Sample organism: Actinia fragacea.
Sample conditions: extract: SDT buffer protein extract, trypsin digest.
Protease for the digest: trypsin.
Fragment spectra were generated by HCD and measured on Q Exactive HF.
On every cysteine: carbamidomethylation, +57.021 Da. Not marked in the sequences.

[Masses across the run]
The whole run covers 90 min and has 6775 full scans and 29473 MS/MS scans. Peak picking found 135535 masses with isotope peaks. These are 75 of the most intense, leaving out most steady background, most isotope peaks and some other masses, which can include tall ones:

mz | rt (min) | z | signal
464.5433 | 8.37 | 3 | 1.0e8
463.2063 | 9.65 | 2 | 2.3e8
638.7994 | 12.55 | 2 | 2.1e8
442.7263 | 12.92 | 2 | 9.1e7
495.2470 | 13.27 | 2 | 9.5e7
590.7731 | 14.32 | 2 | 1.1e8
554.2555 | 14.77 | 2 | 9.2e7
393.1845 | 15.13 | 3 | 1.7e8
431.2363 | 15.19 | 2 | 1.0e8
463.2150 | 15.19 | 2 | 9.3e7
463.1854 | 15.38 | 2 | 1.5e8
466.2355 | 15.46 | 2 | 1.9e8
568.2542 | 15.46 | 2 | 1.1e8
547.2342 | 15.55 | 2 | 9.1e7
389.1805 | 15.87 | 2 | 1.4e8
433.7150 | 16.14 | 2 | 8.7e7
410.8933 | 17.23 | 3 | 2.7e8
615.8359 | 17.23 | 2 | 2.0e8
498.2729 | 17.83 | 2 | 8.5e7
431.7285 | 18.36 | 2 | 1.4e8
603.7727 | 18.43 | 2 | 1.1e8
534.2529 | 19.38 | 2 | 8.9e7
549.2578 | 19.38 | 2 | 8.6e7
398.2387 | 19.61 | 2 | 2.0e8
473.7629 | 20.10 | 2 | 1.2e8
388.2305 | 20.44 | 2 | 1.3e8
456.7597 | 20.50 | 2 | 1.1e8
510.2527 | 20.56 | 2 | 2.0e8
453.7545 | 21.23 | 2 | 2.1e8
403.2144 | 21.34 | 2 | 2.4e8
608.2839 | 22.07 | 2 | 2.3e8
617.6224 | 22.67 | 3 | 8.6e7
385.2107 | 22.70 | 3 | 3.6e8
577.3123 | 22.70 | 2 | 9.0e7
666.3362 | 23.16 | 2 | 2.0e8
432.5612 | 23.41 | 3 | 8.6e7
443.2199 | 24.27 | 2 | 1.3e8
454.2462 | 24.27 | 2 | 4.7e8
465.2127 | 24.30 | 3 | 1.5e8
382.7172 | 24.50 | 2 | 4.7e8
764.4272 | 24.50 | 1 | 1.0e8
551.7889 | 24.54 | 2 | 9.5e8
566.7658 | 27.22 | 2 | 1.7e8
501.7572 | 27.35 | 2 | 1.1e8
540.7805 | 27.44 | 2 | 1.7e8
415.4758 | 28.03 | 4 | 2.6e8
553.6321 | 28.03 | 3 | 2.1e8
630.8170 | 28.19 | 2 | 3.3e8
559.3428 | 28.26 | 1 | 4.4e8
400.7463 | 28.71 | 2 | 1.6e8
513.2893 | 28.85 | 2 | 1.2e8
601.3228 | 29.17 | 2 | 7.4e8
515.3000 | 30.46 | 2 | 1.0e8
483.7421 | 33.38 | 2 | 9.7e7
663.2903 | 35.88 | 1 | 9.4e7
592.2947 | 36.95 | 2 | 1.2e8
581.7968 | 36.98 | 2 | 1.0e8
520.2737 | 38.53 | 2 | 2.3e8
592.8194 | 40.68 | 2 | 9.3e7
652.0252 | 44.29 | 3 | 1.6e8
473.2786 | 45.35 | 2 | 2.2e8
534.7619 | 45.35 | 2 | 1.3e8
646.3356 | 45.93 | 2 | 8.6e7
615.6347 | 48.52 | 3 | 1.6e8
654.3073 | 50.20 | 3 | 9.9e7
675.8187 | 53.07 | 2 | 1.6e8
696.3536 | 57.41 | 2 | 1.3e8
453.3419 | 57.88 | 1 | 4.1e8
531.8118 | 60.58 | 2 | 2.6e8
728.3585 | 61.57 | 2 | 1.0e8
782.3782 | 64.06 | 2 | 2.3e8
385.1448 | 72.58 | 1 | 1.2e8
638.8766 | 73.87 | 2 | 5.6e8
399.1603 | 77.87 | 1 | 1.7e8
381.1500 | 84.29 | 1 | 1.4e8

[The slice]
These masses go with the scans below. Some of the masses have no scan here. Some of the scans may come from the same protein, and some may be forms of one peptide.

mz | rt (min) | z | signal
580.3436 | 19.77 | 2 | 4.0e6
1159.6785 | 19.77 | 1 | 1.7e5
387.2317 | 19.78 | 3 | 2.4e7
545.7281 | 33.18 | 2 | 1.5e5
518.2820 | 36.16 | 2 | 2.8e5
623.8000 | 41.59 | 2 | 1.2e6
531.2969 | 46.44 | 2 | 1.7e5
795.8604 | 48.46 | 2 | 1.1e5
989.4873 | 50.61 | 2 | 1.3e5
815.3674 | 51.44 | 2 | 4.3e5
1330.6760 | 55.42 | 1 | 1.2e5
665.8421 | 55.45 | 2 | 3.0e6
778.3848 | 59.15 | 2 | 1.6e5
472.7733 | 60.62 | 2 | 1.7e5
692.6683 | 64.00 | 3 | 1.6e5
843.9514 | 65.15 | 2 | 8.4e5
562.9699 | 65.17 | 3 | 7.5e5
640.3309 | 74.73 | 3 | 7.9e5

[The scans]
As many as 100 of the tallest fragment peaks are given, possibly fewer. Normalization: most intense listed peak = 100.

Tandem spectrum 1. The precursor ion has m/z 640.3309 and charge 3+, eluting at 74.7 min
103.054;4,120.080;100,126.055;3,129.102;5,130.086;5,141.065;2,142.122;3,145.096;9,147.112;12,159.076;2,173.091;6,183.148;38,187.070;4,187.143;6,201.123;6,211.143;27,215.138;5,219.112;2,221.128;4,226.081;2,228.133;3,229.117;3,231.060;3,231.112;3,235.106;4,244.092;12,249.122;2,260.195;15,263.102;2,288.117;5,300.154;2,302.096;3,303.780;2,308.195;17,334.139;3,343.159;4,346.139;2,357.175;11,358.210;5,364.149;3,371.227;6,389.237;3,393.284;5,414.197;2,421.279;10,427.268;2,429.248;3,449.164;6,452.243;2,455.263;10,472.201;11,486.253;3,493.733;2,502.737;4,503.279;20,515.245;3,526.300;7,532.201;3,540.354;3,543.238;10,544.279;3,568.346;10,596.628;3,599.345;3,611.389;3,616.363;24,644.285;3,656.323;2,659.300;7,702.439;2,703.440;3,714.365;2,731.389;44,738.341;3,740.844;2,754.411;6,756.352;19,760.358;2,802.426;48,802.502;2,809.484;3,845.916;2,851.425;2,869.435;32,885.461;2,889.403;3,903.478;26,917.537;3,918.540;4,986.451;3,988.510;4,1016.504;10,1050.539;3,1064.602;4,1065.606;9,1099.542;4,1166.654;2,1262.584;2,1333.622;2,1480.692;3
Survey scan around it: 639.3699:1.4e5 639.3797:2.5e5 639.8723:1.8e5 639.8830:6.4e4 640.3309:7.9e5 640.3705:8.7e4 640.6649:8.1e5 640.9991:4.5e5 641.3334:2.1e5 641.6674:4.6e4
Ranking: no peptide assigned

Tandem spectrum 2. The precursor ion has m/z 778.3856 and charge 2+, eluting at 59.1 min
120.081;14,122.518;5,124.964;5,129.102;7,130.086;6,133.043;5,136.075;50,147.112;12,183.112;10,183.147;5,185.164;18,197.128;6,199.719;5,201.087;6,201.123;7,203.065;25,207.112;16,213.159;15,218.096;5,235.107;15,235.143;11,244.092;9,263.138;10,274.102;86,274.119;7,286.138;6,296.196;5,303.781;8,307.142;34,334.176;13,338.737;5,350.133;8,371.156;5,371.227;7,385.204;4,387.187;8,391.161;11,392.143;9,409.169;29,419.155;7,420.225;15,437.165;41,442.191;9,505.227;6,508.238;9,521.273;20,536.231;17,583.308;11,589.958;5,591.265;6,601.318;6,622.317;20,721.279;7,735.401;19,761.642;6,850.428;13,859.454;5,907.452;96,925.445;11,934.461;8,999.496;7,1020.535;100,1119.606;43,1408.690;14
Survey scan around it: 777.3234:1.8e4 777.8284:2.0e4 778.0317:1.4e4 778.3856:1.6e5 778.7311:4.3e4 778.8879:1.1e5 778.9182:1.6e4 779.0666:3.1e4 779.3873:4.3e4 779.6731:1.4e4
Ranking:
  SDAYVLGDITTLCK (confidence 99%)
Protein: Hemicentin-1-like (LOC116295302, A0A6P8I233, Actinia tenebrosa)
What each peak is: 129.102 is y1-H2O | 130.086 is y1-NH3 | 133.043 is imm(C(cam)) | 136.075 is imm(Y) | 147.112 is y1 | 185.164 is int(VL-CO) | 203.065 is b2 | 207.112 is int(AY-CO) | 213.159 is int(VL) | 235.107 is int(AY) | 235.143 is int(YV-CO) | 263.138 is int(YV) | 274.102 is b3 | 274.119 is int(LC) | 286.138 is int(LGD) | 307.142 is y2 | 334.176 is int(AYV) | 350.133 is int(DAY) | 385.204 is int(VLGD) | 387.187 is int(GDIT) | 409.169 is a4 | 419.155 is b4-H2O | 420.225 is y3 | 437.165 is b4 | 508.238 is a5 | 521.273 is y4 | 536.231 is b5 | 622.317 is y5 | 735.401 is y6 | 850.428 is y7 | 907.452 is y8 | 1020.535 is y9 | 1119.606 is y10

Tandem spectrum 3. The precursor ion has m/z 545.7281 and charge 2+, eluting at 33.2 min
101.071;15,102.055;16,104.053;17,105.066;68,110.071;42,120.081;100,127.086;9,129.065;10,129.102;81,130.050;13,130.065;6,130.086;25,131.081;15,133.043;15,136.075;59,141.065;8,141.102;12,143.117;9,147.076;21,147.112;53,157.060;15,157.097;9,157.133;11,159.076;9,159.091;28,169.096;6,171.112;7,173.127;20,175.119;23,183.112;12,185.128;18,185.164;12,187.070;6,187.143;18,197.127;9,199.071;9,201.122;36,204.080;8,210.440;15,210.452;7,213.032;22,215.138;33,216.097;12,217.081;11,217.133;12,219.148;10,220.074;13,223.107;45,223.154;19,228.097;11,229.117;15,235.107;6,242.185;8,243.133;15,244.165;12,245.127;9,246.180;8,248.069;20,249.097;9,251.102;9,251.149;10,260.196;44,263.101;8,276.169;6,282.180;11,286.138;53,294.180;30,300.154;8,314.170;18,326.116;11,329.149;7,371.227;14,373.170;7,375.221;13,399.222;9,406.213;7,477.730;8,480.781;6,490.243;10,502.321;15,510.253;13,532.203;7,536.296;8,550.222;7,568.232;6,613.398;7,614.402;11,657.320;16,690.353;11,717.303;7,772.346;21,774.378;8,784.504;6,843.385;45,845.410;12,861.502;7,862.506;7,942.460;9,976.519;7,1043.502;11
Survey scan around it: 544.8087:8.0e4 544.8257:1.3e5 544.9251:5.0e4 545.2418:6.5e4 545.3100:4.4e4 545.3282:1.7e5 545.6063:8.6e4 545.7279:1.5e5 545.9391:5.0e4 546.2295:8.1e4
Ranking:
  SCADFSEFK (confidence 99%)
Protein: Protein MIX23 (LOC116289922, A0A6P8HCC2, Actinia tenebrosa)
What each peak is: 102.055 is imm(E) | 120.081 is imm(F) | 129.102 is y1-H2O | 130.086 is y1-NH3 | 133.043 is imm(C(cam)) | 147.112 is y1 | 220.074 is a2 | 248.069 is b2 | 276.169 is y2-H2O | 294.180 is y2 | 510.253 is y4 | 657.320 is y5 | 772.346 is y6 | 843.385 is y7

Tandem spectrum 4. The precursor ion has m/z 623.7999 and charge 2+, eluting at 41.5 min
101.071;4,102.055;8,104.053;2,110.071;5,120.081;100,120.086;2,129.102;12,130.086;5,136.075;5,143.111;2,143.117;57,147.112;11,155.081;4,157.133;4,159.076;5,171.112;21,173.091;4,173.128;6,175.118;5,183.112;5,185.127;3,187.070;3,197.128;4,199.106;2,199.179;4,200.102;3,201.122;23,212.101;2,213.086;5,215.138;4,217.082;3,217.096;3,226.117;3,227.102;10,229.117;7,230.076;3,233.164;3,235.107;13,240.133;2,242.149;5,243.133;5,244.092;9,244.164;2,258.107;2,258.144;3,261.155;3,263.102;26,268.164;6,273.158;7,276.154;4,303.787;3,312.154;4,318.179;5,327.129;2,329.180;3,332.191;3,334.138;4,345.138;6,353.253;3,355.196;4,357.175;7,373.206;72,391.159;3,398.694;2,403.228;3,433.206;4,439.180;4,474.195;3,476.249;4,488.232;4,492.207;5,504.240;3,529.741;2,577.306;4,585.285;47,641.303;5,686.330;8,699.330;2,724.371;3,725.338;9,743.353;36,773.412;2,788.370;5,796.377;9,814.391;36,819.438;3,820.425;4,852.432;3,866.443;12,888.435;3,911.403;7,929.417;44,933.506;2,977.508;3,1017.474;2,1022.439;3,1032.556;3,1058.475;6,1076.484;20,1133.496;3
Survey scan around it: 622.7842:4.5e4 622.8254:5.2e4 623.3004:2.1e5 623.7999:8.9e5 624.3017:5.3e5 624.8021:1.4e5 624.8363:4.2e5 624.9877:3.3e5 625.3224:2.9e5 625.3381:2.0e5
Ranking:
  GLFDAGTPDPEK (confidence 99%)
Protein: Uncharacterized protein LOC116297541 (LOC116297541, A0A6P8I287, Actinia tenebrosa)
What each peak is: 102.055 is imm(E) | 120.081 is imm(F) | 129.102 is y1-H2O | 130.086 is y1-NH3 | 143.117 is a2 | 147.112 is y1 | 159.076 is int(GT) | 171.112 is b2 | 187.070 is int(DA) | 199.106 is int(TP) | 213.086 is int(PD) | 227.102 is int(PE) | 235.107 is int(FD-CO) | 244.092 is int(DAG) | 258.144 is y2-H2O | 263.102 is int(FD) | 276.154 is y2 | 318.179 is b3 | 334.138 is int(FDA) | 345.138 is int(DAGT) | 355.196 is y3-H2O | 373.206 is y3 | 391.159 is int(FDAG) | 398.694 is y8-H2O++ | 433.206 is b4 | 439.180 is int(PDPE) | 476.249 is a5 | 488.232 is y4 | 504.240 is b5 | 529.741 is y10-H2O++ | 585.285 is y5 | 686.330 is y6 | 725.338 is y7-H2O | 743.353 is y7 | 796.377 is y8-H2O | 814.391 is y8 | 911.403 is y9-H2O | 929.417 is y9 | 1058.475 is y10-H2O | 1076.484 is y10

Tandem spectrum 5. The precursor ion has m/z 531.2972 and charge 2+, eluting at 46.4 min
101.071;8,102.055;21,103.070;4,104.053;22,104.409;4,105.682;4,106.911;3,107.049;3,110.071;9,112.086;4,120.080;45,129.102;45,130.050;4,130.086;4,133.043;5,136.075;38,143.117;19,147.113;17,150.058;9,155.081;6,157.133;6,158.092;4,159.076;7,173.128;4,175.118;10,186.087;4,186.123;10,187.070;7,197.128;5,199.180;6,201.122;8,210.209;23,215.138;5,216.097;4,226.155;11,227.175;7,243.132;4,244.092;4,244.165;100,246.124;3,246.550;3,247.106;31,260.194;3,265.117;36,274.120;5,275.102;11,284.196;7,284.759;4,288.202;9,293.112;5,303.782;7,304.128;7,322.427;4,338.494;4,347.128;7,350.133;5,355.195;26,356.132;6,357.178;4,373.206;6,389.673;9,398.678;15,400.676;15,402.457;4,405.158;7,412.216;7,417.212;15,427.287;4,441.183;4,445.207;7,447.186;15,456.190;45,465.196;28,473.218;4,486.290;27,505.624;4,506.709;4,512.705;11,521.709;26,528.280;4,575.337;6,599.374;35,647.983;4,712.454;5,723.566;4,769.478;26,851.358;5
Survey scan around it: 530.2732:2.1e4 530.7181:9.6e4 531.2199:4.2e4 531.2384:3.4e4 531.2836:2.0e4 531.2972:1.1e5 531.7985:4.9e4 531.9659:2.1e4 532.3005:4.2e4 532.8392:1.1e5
Ranking:
  EYGLILEPK (confidence 99%)
Protein: Calcyphosin-like protein isoform X1 (LOC116299161, A0A6P8I8T6, Actinia tenebrosa)
What each peak is: 102.055 is a1 | 129.102 is y1-H2O | 130.086 is y1-NH3 | 136.075 is imm(Y) | 147.113 is y1 | 226.155 is y2-H2O | 244.165 is y2 | 265.117 is a2 | 275.102 is b2-H2O | 284.196 is int(GLI) | 293.112 is b2 | 350.133 is b3 | 355.195 is y3-H2O | 373.206 is y3 | 445.207 is b4-H2O | 486.290 is y4 | 599.374 is y5 | 712.454 is y6 | 769.478 is y7

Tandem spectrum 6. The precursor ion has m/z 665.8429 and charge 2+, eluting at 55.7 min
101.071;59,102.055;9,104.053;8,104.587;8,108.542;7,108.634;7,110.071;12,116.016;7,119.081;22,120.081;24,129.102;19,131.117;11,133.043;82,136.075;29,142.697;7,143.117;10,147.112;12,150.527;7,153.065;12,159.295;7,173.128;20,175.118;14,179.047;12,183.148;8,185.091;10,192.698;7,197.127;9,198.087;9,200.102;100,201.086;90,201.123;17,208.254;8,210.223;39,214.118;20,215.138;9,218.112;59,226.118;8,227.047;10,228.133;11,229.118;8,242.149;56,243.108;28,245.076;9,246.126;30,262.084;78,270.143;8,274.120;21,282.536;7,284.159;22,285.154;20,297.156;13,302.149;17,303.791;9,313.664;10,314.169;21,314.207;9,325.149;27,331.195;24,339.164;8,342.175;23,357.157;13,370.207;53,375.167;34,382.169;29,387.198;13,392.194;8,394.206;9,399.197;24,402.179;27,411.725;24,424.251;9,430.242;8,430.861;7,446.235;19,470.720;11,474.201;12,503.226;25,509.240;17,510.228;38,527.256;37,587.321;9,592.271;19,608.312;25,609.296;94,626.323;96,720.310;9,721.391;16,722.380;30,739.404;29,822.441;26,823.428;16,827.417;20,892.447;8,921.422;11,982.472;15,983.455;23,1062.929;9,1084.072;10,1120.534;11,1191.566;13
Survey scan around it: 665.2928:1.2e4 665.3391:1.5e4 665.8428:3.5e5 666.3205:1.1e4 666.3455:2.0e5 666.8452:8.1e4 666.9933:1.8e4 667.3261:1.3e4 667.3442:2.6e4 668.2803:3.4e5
Ranking:
  QNVGQVITCLQA (confidence 99%)
Protein: Myophilin-like isoform X1 (LOC116302598, A0A6P8IMJ4, Actinia tenebrosa)
What each peak is: 101.071 is a1 | 133.043 is imm(C(cam)) | 197.127 is int(IT-H2O) | 200.102 is y2-H2O | 201.086 is y2-NH3 | 214.118 is int(NV) | 215.138 is int(IT) | 218.112 is y2 | 228.133 is int(QV) | 242.149 is int(LQ) | 243.108 is b2 | 246.126 is int(CL-CO) | 262.084 is int(TC) | 274.120 is int(CL) | 285.154 is int(VGQ) | 314.169 is y3-NH3 | 314.207 is int(VIT) | 325.149 is b3-NH3 | 331.195 is y3 | 342.175 is b3 | 357.157 is int(ITC-H2O) | 375.167 is int(ITC) | 382.169 is b4-NH3 | 399.197 is b4 | 402.179 is int(CLQ) | 474.201 is y4-NH3 | 503.226 is int(TCLQ) | 509.240 is b5-H2O | 510.228 is b5-NH3 | 527.256 is b5 | 592.271 is y5 | 608.312 is b6-H2O | 609.296 is b6-NH3 | 626.323 is b6 | 721.391 is b7-H2O | 722.380 is b7-NH3 | 739.404 is b7 | 822.441 is b8-H2O | 823.428 is b8-NH3 | 982.472 is b9-H2O | 983.455 is b9-NH3

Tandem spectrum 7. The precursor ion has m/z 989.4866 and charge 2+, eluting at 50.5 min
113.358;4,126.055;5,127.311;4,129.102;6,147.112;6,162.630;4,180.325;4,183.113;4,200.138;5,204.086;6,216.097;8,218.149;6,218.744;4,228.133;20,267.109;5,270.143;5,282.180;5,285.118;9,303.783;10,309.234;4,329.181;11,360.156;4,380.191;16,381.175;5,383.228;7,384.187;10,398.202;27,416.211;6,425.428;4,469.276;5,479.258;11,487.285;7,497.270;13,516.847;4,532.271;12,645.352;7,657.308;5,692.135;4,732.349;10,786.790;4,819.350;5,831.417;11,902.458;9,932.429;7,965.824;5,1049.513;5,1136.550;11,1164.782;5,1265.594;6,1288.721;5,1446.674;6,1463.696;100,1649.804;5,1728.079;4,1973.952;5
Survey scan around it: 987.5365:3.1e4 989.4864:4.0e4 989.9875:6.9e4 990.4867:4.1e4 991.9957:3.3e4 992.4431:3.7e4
Ranking:
  LNTSVPTESFAGEINGE[Methyl]AK (confidence 85%)
Protein: Protein MIX23 (LOC116289922, A0A6P8HCC2, Actinia tenebrosa)
What each peak is: 129.102 is y1-H2O | 147.112 is y1 | 200.138 is a2 | 216.097 is int(NT) | 218.149 is y2 | 228.133 is b2 | 329.181 is b3 | 398.202 is b4-H2O | 416.211 is b4 | 497.270 is b5-H2O | 532.271 is y5 | 645.352 is y6 | 732.349 is y14++ | 831.417 is y8 | 902.458 is y9 | 1049.513 is y10 | 1136.550 is y11 | 1265.594 is y12 | 1446.674 is y14-NH3 | 1463.696 is y14 | 1649.804 is y16

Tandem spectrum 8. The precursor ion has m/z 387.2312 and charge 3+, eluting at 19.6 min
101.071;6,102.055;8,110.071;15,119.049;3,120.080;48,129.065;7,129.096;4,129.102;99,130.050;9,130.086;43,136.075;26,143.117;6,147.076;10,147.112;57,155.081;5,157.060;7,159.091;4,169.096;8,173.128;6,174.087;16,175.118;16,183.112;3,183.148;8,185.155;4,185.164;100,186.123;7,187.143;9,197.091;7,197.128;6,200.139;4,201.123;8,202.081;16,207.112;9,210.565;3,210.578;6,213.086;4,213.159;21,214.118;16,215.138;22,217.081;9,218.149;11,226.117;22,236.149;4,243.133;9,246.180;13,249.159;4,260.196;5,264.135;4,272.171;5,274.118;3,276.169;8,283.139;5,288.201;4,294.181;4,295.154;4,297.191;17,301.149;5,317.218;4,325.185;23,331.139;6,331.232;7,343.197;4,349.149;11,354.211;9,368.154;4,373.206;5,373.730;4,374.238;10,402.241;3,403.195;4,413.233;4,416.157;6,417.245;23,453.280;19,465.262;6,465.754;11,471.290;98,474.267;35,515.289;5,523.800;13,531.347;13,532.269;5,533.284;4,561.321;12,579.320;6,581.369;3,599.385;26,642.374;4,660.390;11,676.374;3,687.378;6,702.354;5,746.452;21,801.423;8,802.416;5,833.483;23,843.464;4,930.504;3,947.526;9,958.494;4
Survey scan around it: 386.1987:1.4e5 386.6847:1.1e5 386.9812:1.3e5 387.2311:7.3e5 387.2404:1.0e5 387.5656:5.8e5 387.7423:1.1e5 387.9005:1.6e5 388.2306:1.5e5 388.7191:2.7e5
Ranking:
  IVNSFKPGAVK (confidence 99%)
Protein: Myophilin-like isoform X1 (LOC116302598, A0A6P8IMJ4, Actinia tenebrosa)
What each peak is: 101.071 is int(GA-CO) | 120.080 is imm(F) | 129.065 is int(GA) | 129.102 is y1-H2O | 130.086 is y1-NH3 | 147.112 is y1 | 155.081 is int(PG) | 174.087 is int(NS-CO) | 185.164 is a2 | 186.123 is int(VN-CO) | 202.081 is int(NS) | 213.159 is b2 | 214.118 is int(VN) | 226.117 is int(PGA) | 236.149 is y5++ | 246.180 is y2 | 276.169 is int(FK) | 283.139 is int(VNS-H2O) | 301.149 is int(VNS) | 317.218 is y3 | 325.185 is int(PGAV) | 331.139 is int(NSF-H2O) | 349.149 is int(NSF) | 354.211 is int(KPGA) | 373.730 is y7++ | 374.238 is y4 | 413.233 is b8-H2O++ | 417.245 is y8++ | 465.262 is y9-H2O++ | 465.754 is y9-NH3++ | 471.290 is y5 | 474.267 is y9++ | 515.289 is y10-NH3++ | 523.800 is y10++ | 599.385 is y6 | 746.452 is y7 | 833.483 is y8 | 843.464 is b8 | 930.504 is y9-NH3 | 947.526 is y9

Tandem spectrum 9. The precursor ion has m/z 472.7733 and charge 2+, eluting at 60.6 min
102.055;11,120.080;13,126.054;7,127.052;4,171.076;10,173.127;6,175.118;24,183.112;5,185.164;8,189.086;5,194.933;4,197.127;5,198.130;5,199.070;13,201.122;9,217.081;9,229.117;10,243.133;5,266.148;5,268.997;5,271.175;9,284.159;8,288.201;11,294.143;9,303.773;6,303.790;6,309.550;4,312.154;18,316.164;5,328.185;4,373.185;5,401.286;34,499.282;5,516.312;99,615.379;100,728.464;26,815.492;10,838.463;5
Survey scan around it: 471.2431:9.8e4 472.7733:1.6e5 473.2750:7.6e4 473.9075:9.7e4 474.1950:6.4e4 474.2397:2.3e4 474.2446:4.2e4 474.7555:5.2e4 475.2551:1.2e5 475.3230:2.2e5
Ranking:
  ESIVDLLR (confidence 99%)
Protein: Transcriptional repressor p66 alpha-like (LOC116303632, A0A6P8IPS8, Actinia tenebrosa)
What each peak is: 102.055 is a1 | 173.127 is int(SI-CO) | 175.118 is y1 | 183.112 is int(SI-H2O) | 189.086 is a2 | 199.070 is b2-H2O | 201.122 is int(SI) | 217.081 is b2 | 229.117 is int(DL) | 271.175 is y2-NH3 | 288.201 is y2 | 312.154 is b3-H2O | 328.185 is int(IVD) | 401.286 is y3 | 499.282 is y4-NH3 | 516.312 is y4 | 615.379 is y5 | 728.464 is y6 | 815.492 is y7

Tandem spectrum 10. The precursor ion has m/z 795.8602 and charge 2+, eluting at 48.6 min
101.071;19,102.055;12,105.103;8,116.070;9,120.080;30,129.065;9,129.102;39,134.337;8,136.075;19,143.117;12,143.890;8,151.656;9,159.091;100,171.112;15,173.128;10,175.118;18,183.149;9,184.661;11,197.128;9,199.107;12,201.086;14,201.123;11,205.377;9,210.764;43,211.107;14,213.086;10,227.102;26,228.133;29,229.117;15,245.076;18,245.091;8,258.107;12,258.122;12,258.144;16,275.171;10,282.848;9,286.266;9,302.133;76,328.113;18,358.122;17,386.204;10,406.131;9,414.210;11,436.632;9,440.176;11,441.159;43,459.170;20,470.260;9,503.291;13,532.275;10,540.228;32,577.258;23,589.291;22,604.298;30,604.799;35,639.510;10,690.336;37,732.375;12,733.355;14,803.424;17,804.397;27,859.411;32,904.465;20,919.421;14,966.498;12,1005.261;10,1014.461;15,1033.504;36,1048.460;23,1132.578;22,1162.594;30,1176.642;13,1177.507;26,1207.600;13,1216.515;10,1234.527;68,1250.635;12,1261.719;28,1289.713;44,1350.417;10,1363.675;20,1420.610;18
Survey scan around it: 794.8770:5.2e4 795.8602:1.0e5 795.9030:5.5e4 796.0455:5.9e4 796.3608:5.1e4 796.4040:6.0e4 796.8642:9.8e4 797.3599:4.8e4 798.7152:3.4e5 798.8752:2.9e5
Ranking:
  VAWGEEDARPGDAFA (confidence 99%)
Protein: Myophilin-like isoform X1 (LOC116302598, A0A6P8IMJ4, Actinia tenebrosa)
What each peak is: 102.055 is imm(E) | 120.080 is imm(F) | 143.117 is a2 | 159.091 is imm(W) | 171.112 is b2 | 414.210 is b4 | 577.258 is y6 | 733.355 is y7 | 804.397 is y8 | 919.421 is y9 | 1014.461 is b9 | 1048.460 is y10 | 1177.507 is y11 | 1216.515 is y12-H2O | 1234.527 is y12 | 1420.610 is y13

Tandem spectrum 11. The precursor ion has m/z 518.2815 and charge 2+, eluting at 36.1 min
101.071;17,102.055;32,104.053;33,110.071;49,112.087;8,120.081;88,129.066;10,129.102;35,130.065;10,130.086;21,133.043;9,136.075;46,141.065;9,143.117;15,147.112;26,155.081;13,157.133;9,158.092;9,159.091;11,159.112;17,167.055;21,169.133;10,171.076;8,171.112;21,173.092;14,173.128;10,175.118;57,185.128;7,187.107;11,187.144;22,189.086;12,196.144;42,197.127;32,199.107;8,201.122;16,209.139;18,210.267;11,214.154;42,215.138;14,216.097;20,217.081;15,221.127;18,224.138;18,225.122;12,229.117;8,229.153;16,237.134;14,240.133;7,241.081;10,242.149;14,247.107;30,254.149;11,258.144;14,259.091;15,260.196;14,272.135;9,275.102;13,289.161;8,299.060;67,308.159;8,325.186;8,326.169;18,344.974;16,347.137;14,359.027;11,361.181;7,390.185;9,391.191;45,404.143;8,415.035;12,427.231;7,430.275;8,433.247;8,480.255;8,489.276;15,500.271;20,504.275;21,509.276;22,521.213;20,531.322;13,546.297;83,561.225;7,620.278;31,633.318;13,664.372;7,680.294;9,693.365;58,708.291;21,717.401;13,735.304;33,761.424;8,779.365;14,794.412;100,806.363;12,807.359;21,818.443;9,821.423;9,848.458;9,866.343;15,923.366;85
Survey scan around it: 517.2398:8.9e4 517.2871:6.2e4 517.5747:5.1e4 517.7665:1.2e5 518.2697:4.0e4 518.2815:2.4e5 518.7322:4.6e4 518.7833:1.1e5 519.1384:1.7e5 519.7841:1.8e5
Ranking:
  QLTFGSINR (confidence 99%)
Protein: Hemicentin-1-like (LOC116295302, A0A6P8I233, Actinia tenebrosa)
What each peak is: 101.071 is a1 | 112.087 is imm(R-NH3) | 120.081 is imm(F) | 158.092 is y1-NH3 | 175.118 is y1 | 214.154 is a2 | 224.138 is b2-H2O | 225.122 is b2-NH3 | 240.133 is int(GSI-H2O) | 242.149 is b2 | 258.144 is int(GSI) | 272.135 is y2-NH3 | 289.161 is y2 | 325.186 is b3-H2O | 326.169 is b3-NH3 | 489.276 is y4 | 509.276 is p-H2O++ | 546.297 is y5 | 693.365 is y6 | 794.412 is y7

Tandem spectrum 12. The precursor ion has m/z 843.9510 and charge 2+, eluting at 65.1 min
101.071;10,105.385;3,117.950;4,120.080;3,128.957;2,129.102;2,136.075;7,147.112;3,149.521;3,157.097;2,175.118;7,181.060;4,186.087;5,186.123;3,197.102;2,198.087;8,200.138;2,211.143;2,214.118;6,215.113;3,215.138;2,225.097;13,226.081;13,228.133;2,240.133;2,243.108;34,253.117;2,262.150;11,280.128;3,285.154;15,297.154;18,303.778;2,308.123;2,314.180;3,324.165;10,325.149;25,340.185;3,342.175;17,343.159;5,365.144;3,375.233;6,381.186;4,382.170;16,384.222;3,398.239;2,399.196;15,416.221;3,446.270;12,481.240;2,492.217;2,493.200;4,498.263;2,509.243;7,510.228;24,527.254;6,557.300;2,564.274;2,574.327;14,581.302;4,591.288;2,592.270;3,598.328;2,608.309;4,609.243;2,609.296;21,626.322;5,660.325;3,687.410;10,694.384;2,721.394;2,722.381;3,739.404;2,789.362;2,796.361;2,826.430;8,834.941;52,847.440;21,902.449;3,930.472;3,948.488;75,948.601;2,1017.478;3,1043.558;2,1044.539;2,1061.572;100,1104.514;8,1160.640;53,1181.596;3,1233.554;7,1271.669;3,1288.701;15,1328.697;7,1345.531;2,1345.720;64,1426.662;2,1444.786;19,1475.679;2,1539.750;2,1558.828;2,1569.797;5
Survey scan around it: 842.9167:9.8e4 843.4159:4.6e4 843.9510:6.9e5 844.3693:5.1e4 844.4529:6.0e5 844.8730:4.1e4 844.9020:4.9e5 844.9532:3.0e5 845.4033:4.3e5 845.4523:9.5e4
Compared with scan 6, the neutral mass is about 356.22 Da heavier. Shared peaks include scan 6's b2, b3, b4, b5, b6 and b7. Moved by the same mass: scan 6's y2 to 574.327 (y5 here), y3 to 687.410 (y6 here), y5 to 948.488 (y8 here).
Ranking:
  QNVGQVITCLQALSR (confidence 99%)
Protein: Myophilin-like isoform X1 (LOC116302598, A0A6P8IMJ4, Actinia tenebrosa)
What each peak is: 101.071 is a1 | 129.102 is int(VG-CO) | 157.097 is int(VG) | 175.118 is y1 | 186.087 is int(GQ) | 200.138 is int(QV-CO) | 215.113 is a2 | 215.138 is int(IT) | 225.097 is b2-H2O | 226.081 is b2-NH3 | 228.133 is int(QV) | 243.108 is b2 | 262.150 is y2 | 285.154 is int(VGQ) | 314.180 is a3 | 324.165 is b3-H2O | 325.149 is b3-NH3 | 342.175 is b3 | 375.233 is y3 | 381.186 is b4-H2O | 382.170 is b4-NH3 | 384.222 is int(VGQV) | 398.239 is int(GQVI) | 399.196 is b4 | 446.270 is y4 | 509.243 is b5-H2O | 510.228 is b5-NH3 | 527.254 is b5 | 557.300 is y5-NH3 | 574.327 is y5 | 598.328 is a6 | 608.309 is b6-H2O | 609.296 is b6-NH3 | 626.322 is b6 | 687.410 is y6 | 721.394 is b7-H2O | 722.381 is b7-NH3 | 739.404 is b7 | 834.941 is p-H2O++ | 847.440 is y7 | 930.472 is y8-H2O | 948.488 is y8 | 1043.558 is y9-H2O | 1044.539 is y9-NH3 | 1061.572 is y9 | 1160.640 is y10 | 1271.669 is y11-NH3 | 1288.701 is y11 | 1328.697 is y12-NH3 | 1345.720 is y12 | 1444.786 is y13 | 1558.828 is y14
Further peaks fit a co-eluting peptide: VNELESDLEAAVEDR, charge 2, m/z 844.90; its peaks: 214.118 is b2 | 343.159 is b3 | 660.325 is y6 | 902.449 is y8 | 1017.478 is y9 | 1104.514 is y10 | 1233.554 is y11 | 1475.679 is y13

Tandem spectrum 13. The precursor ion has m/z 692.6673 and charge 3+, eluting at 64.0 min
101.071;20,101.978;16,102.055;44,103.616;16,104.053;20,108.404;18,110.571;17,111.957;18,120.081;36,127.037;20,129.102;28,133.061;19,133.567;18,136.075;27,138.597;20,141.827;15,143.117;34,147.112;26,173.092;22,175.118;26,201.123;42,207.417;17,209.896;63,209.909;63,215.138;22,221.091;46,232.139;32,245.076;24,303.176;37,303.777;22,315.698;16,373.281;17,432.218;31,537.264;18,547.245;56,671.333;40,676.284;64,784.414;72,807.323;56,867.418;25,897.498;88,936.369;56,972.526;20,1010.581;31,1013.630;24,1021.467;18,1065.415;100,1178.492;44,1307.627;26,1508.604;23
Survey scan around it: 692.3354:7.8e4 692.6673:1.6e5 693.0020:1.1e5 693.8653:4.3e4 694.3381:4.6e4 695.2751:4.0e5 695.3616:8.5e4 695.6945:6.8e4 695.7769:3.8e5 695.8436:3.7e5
Ranking: not identified

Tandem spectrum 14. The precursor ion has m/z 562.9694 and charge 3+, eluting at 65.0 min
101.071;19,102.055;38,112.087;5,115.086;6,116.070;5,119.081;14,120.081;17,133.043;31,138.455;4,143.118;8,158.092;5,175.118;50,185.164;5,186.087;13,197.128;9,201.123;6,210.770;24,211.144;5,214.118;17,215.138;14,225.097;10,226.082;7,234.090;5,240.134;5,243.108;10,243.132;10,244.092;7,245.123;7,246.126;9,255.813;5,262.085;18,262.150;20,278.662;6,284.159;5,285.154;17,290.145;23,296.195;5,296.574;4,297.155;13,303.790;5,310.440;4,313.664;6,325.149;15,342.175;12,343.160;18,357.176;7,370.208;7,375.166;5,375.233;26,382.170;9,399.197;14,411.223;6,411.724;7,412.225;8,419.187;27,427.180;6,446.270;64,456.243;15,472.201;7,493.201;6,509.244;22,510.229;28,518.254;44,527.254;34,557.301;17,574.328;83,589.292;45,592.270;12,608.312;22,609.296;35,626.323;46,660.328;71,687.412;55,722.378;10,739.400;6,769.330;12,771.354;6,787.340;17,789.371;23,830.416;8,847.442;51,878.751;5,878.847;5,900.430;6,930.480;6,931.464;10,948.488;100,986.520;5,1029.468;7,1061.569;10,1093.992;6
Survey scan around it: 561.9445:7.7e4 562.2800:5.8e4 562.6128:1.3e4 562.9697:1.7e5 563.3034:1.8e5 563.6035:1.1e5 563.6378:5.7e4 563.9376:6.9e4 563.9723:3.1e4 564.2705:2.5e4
Same neutral mass as scan 12, in a different charge state and at about the same time. Shared peaks include that scan's y2, y3, y4, y5, y6, y7, y8 and y9.
Ranking:
  QNVGQVITCLQALSR (confidence 99%)
Protein: Myophilin-like isoform X1 (LOC116302598, A0A6P8IMJ4, Actinia tenebrosa)
What each peak is: 101.071 is a1 | 112.087 is imm(R-NH3) | 133.043 is imm(C(cam)) | 158.092 is y1-NH3 | 175.118 is y1 | 186.087 is int(GQ) | 197.128 is int(IT-H2O) | 201.123 is int(LS) | 215.138 is int(IT) | 225.097 is b2-H2O | 226.082 is b2-NH3 | 234.090 is int(TC-CO) | 243.108 is b2 | 245.123 is y2-NH3 | 262.085 is int(TC) | 262.150 is y2 | 278.662 is y5-H2O++ | 285.154 is int(VGQ) | 325.149 is b3-NH3 | 342.175 is b3 | 375.166 is int(ITC) | 375.233 is y3 | 382.170 is b4-NH3 | 399.197 is b4 | 446.270 is y4 | 509.244 is b5-H2O | 510.229 is b5-NH3 | 527.254 is b5 | 574.328 is y5 | 608.312 is b6-H2O | 609.296 is b6-NH3 | 626.323 is b6 | 687.412 is y6 | 722.378 is b7-NH3 | 739.400 is b7 | 830.416 is y7-NH3 | 847.442 is y7 | 930.480 is y8-H2O | 931.464 is y8-NH3 | 948.488 is y8 | 1061.569 is y9
Further peaks fit a co-eluting peptide: VNELESDLEAAVEDR, charge 3, m/z 563.60; its peaks: 214.118 is b2 | 290.145 is y2 | 343.160 is b3 | 419.187 is y3 | 456.243 is b4 | 518.254 is y4 | 589.292 is y5 | 660.328 is y6 | 787.340 is b7 | 789.371 is y7 | 900.430 is b8 | 1029.468 is b9

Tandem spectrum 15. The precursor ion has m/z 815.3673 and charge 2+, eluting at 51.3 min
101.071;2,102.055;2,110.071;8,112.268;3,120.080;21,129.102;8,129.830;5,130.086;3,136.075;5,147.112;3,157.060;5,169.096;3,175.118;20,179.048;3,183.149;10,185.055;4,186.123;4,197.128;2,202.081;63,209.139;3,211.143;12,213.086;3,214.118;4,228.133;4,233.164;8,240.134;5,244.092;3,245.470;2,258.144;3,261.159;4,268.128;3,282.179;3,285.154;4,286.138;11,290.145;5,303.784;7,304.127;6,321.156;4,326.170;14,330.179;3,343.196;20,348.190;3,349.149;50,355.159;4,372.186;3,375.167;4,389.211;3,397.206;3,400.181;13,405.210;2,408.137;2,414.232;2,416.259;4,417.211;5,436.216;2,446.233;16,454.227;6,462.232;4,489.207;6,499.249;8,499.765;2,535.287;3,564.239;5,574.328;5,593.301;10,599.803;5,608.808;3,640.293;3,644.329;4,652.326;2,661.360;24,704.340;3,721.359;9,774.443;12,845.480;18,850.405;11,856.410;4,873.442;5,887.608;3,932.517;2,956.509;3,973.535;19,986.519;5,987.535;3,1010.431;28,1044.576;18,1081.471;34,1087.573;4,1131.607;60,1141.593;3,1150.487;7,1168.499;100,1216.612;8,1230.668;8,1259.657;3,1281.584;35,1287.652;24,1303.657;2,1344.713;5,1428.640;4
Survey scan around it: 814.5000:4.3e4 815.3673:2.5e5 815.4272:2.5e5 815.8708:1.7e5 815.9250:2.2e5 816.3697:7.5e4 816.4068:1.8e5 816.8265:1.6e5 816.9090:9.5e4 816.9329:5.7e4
Ranking:
  SNFLSACEQFGVDR (confidence 99%)
Protein: Myophilin-like isoform X1 (LOC116302598, A0A6P8IMJ4, Actinia tenebrosa)
What each peak is: 101.071 is imm(Q) | 102.055 is imm(E) | 120.080 is imm(F) | 175.118 is y1 | 185.055 is b2-NH3 | 202.081 is b2 | 233.164 is int(FL-CO) | 261.159 is int(FL) | 290.145 is y2 | 321.156 is a3 | 330.179 is int(FLS-H2O) | 348.190 is int(FLS) | 349.149 is b3 | 372.186 is y3-NH3 | 389.211 is y3 | 446.233 is y4 | 462.232 is b4 | 593.301 is y5 | 721.359 is y6 | 850.405 is y7 | 1010.431 is y8 | 1081.471 is y9 | 1150.487 is y10-H2O | 1168.499 is y10 | 1281.584 is y11 | 1428.640 is y12

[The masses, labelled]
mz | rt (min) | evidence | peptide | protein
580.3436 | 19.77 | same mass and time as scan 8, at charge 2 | IVNSFKPGAVK | Myophilin-like isoform X1 (A0A6P8IMJ4)
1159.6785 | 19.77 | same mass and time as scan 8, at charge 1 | IVNSFKPGAVK | Myophilin-like isoform X1 (A0A6P8IMJ4)
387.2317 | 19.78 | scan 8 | IVNSFKPGAVK | Myophilin-like isoform X1 (A0A6P8IMJ4)
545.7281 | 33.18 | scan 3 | SCADFSEFK | Protein MIX23 (A0A6P8HCC2)
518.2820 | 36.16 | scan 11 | QLTFGSINR | Hemicentin-1-like (A0A6P8I233)
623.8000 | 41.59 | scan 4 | GLFDAGTPDPEK | Uncharacterized protein LOC116297541 (A0A6P8I287)
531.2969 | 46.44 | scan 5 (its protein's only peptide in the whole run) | EYGLILEPK | Calcyphosin-like protein isoform X1 (A0A6P8I8T6) (rests on one peptide)
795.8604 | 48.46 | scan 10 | VAWGEEDARPGDAFA | Myophilin-like isoform X1 (A0A6P8IMJ4)
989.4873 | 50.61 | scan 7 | LNTSVPTESFAGEINGE[Methyl]AK | Protein MIX23 (A0A6P8HCC2)
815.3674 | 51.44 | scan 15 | SNFLSACEQFGVDR | Myophilin-like isoform X1 (A0A6P8IMJ4)
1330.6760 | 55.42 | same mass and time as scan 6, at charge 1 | QNVGQVITCLQA | Myophilin-like isoform X1 (A0A6P8IMJ4)
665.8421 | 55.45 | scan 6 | QNVGQVITCLQA | Myophilin-like isoform X1 (A0A6P8IMJ4)
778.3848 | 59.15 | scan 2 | SDAYVLGDITTLCK | Hemicentin-1-like (A0A6P8I233)
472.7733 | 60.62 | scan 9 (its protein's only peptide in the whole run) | ESIVDLLR | Transcriptional repressor p66 alpha-like (A0A6P8IPS8) (rests on one peptide)
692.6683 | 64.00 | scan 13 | unlabelled | -
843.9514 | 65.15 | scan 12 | QNVGQVITCLQALSR | Myophilin-like isoform X1 (A0A6P8IMJ4)
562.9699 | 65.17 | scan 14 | QNVGQVITCLQALSR | Myophilin-like isoform X1 (A0A6P8IMJ4)
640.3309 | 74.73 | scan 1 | unlabelled | -

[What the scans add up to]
- Scans 2 and 11: 2 peptides of Hemicentin-1-like (LOC116295302, A0A6P8I233, Actinia tenebrosa). These scans cover residues 157-170 and 219-227 of its 1127 residues.
- Scans 3 and 7: 2 peptides of Protein MIX23 (LOC116289922, A0A6P8HCC2, Actinia tenebrosa). These scans cover residues 13-21 and 38-56 of its 146 residues.
- Scans 6, 8, 10, 12, 14 and 15: 5 peptides of Myophilin-like isoform X1 (LOC116302598, A0A6P8IMJ4, Actinia tenebrosa). These scans cover residues 42-56, 68-78, 94-107 and 120-134 of its 171 residues.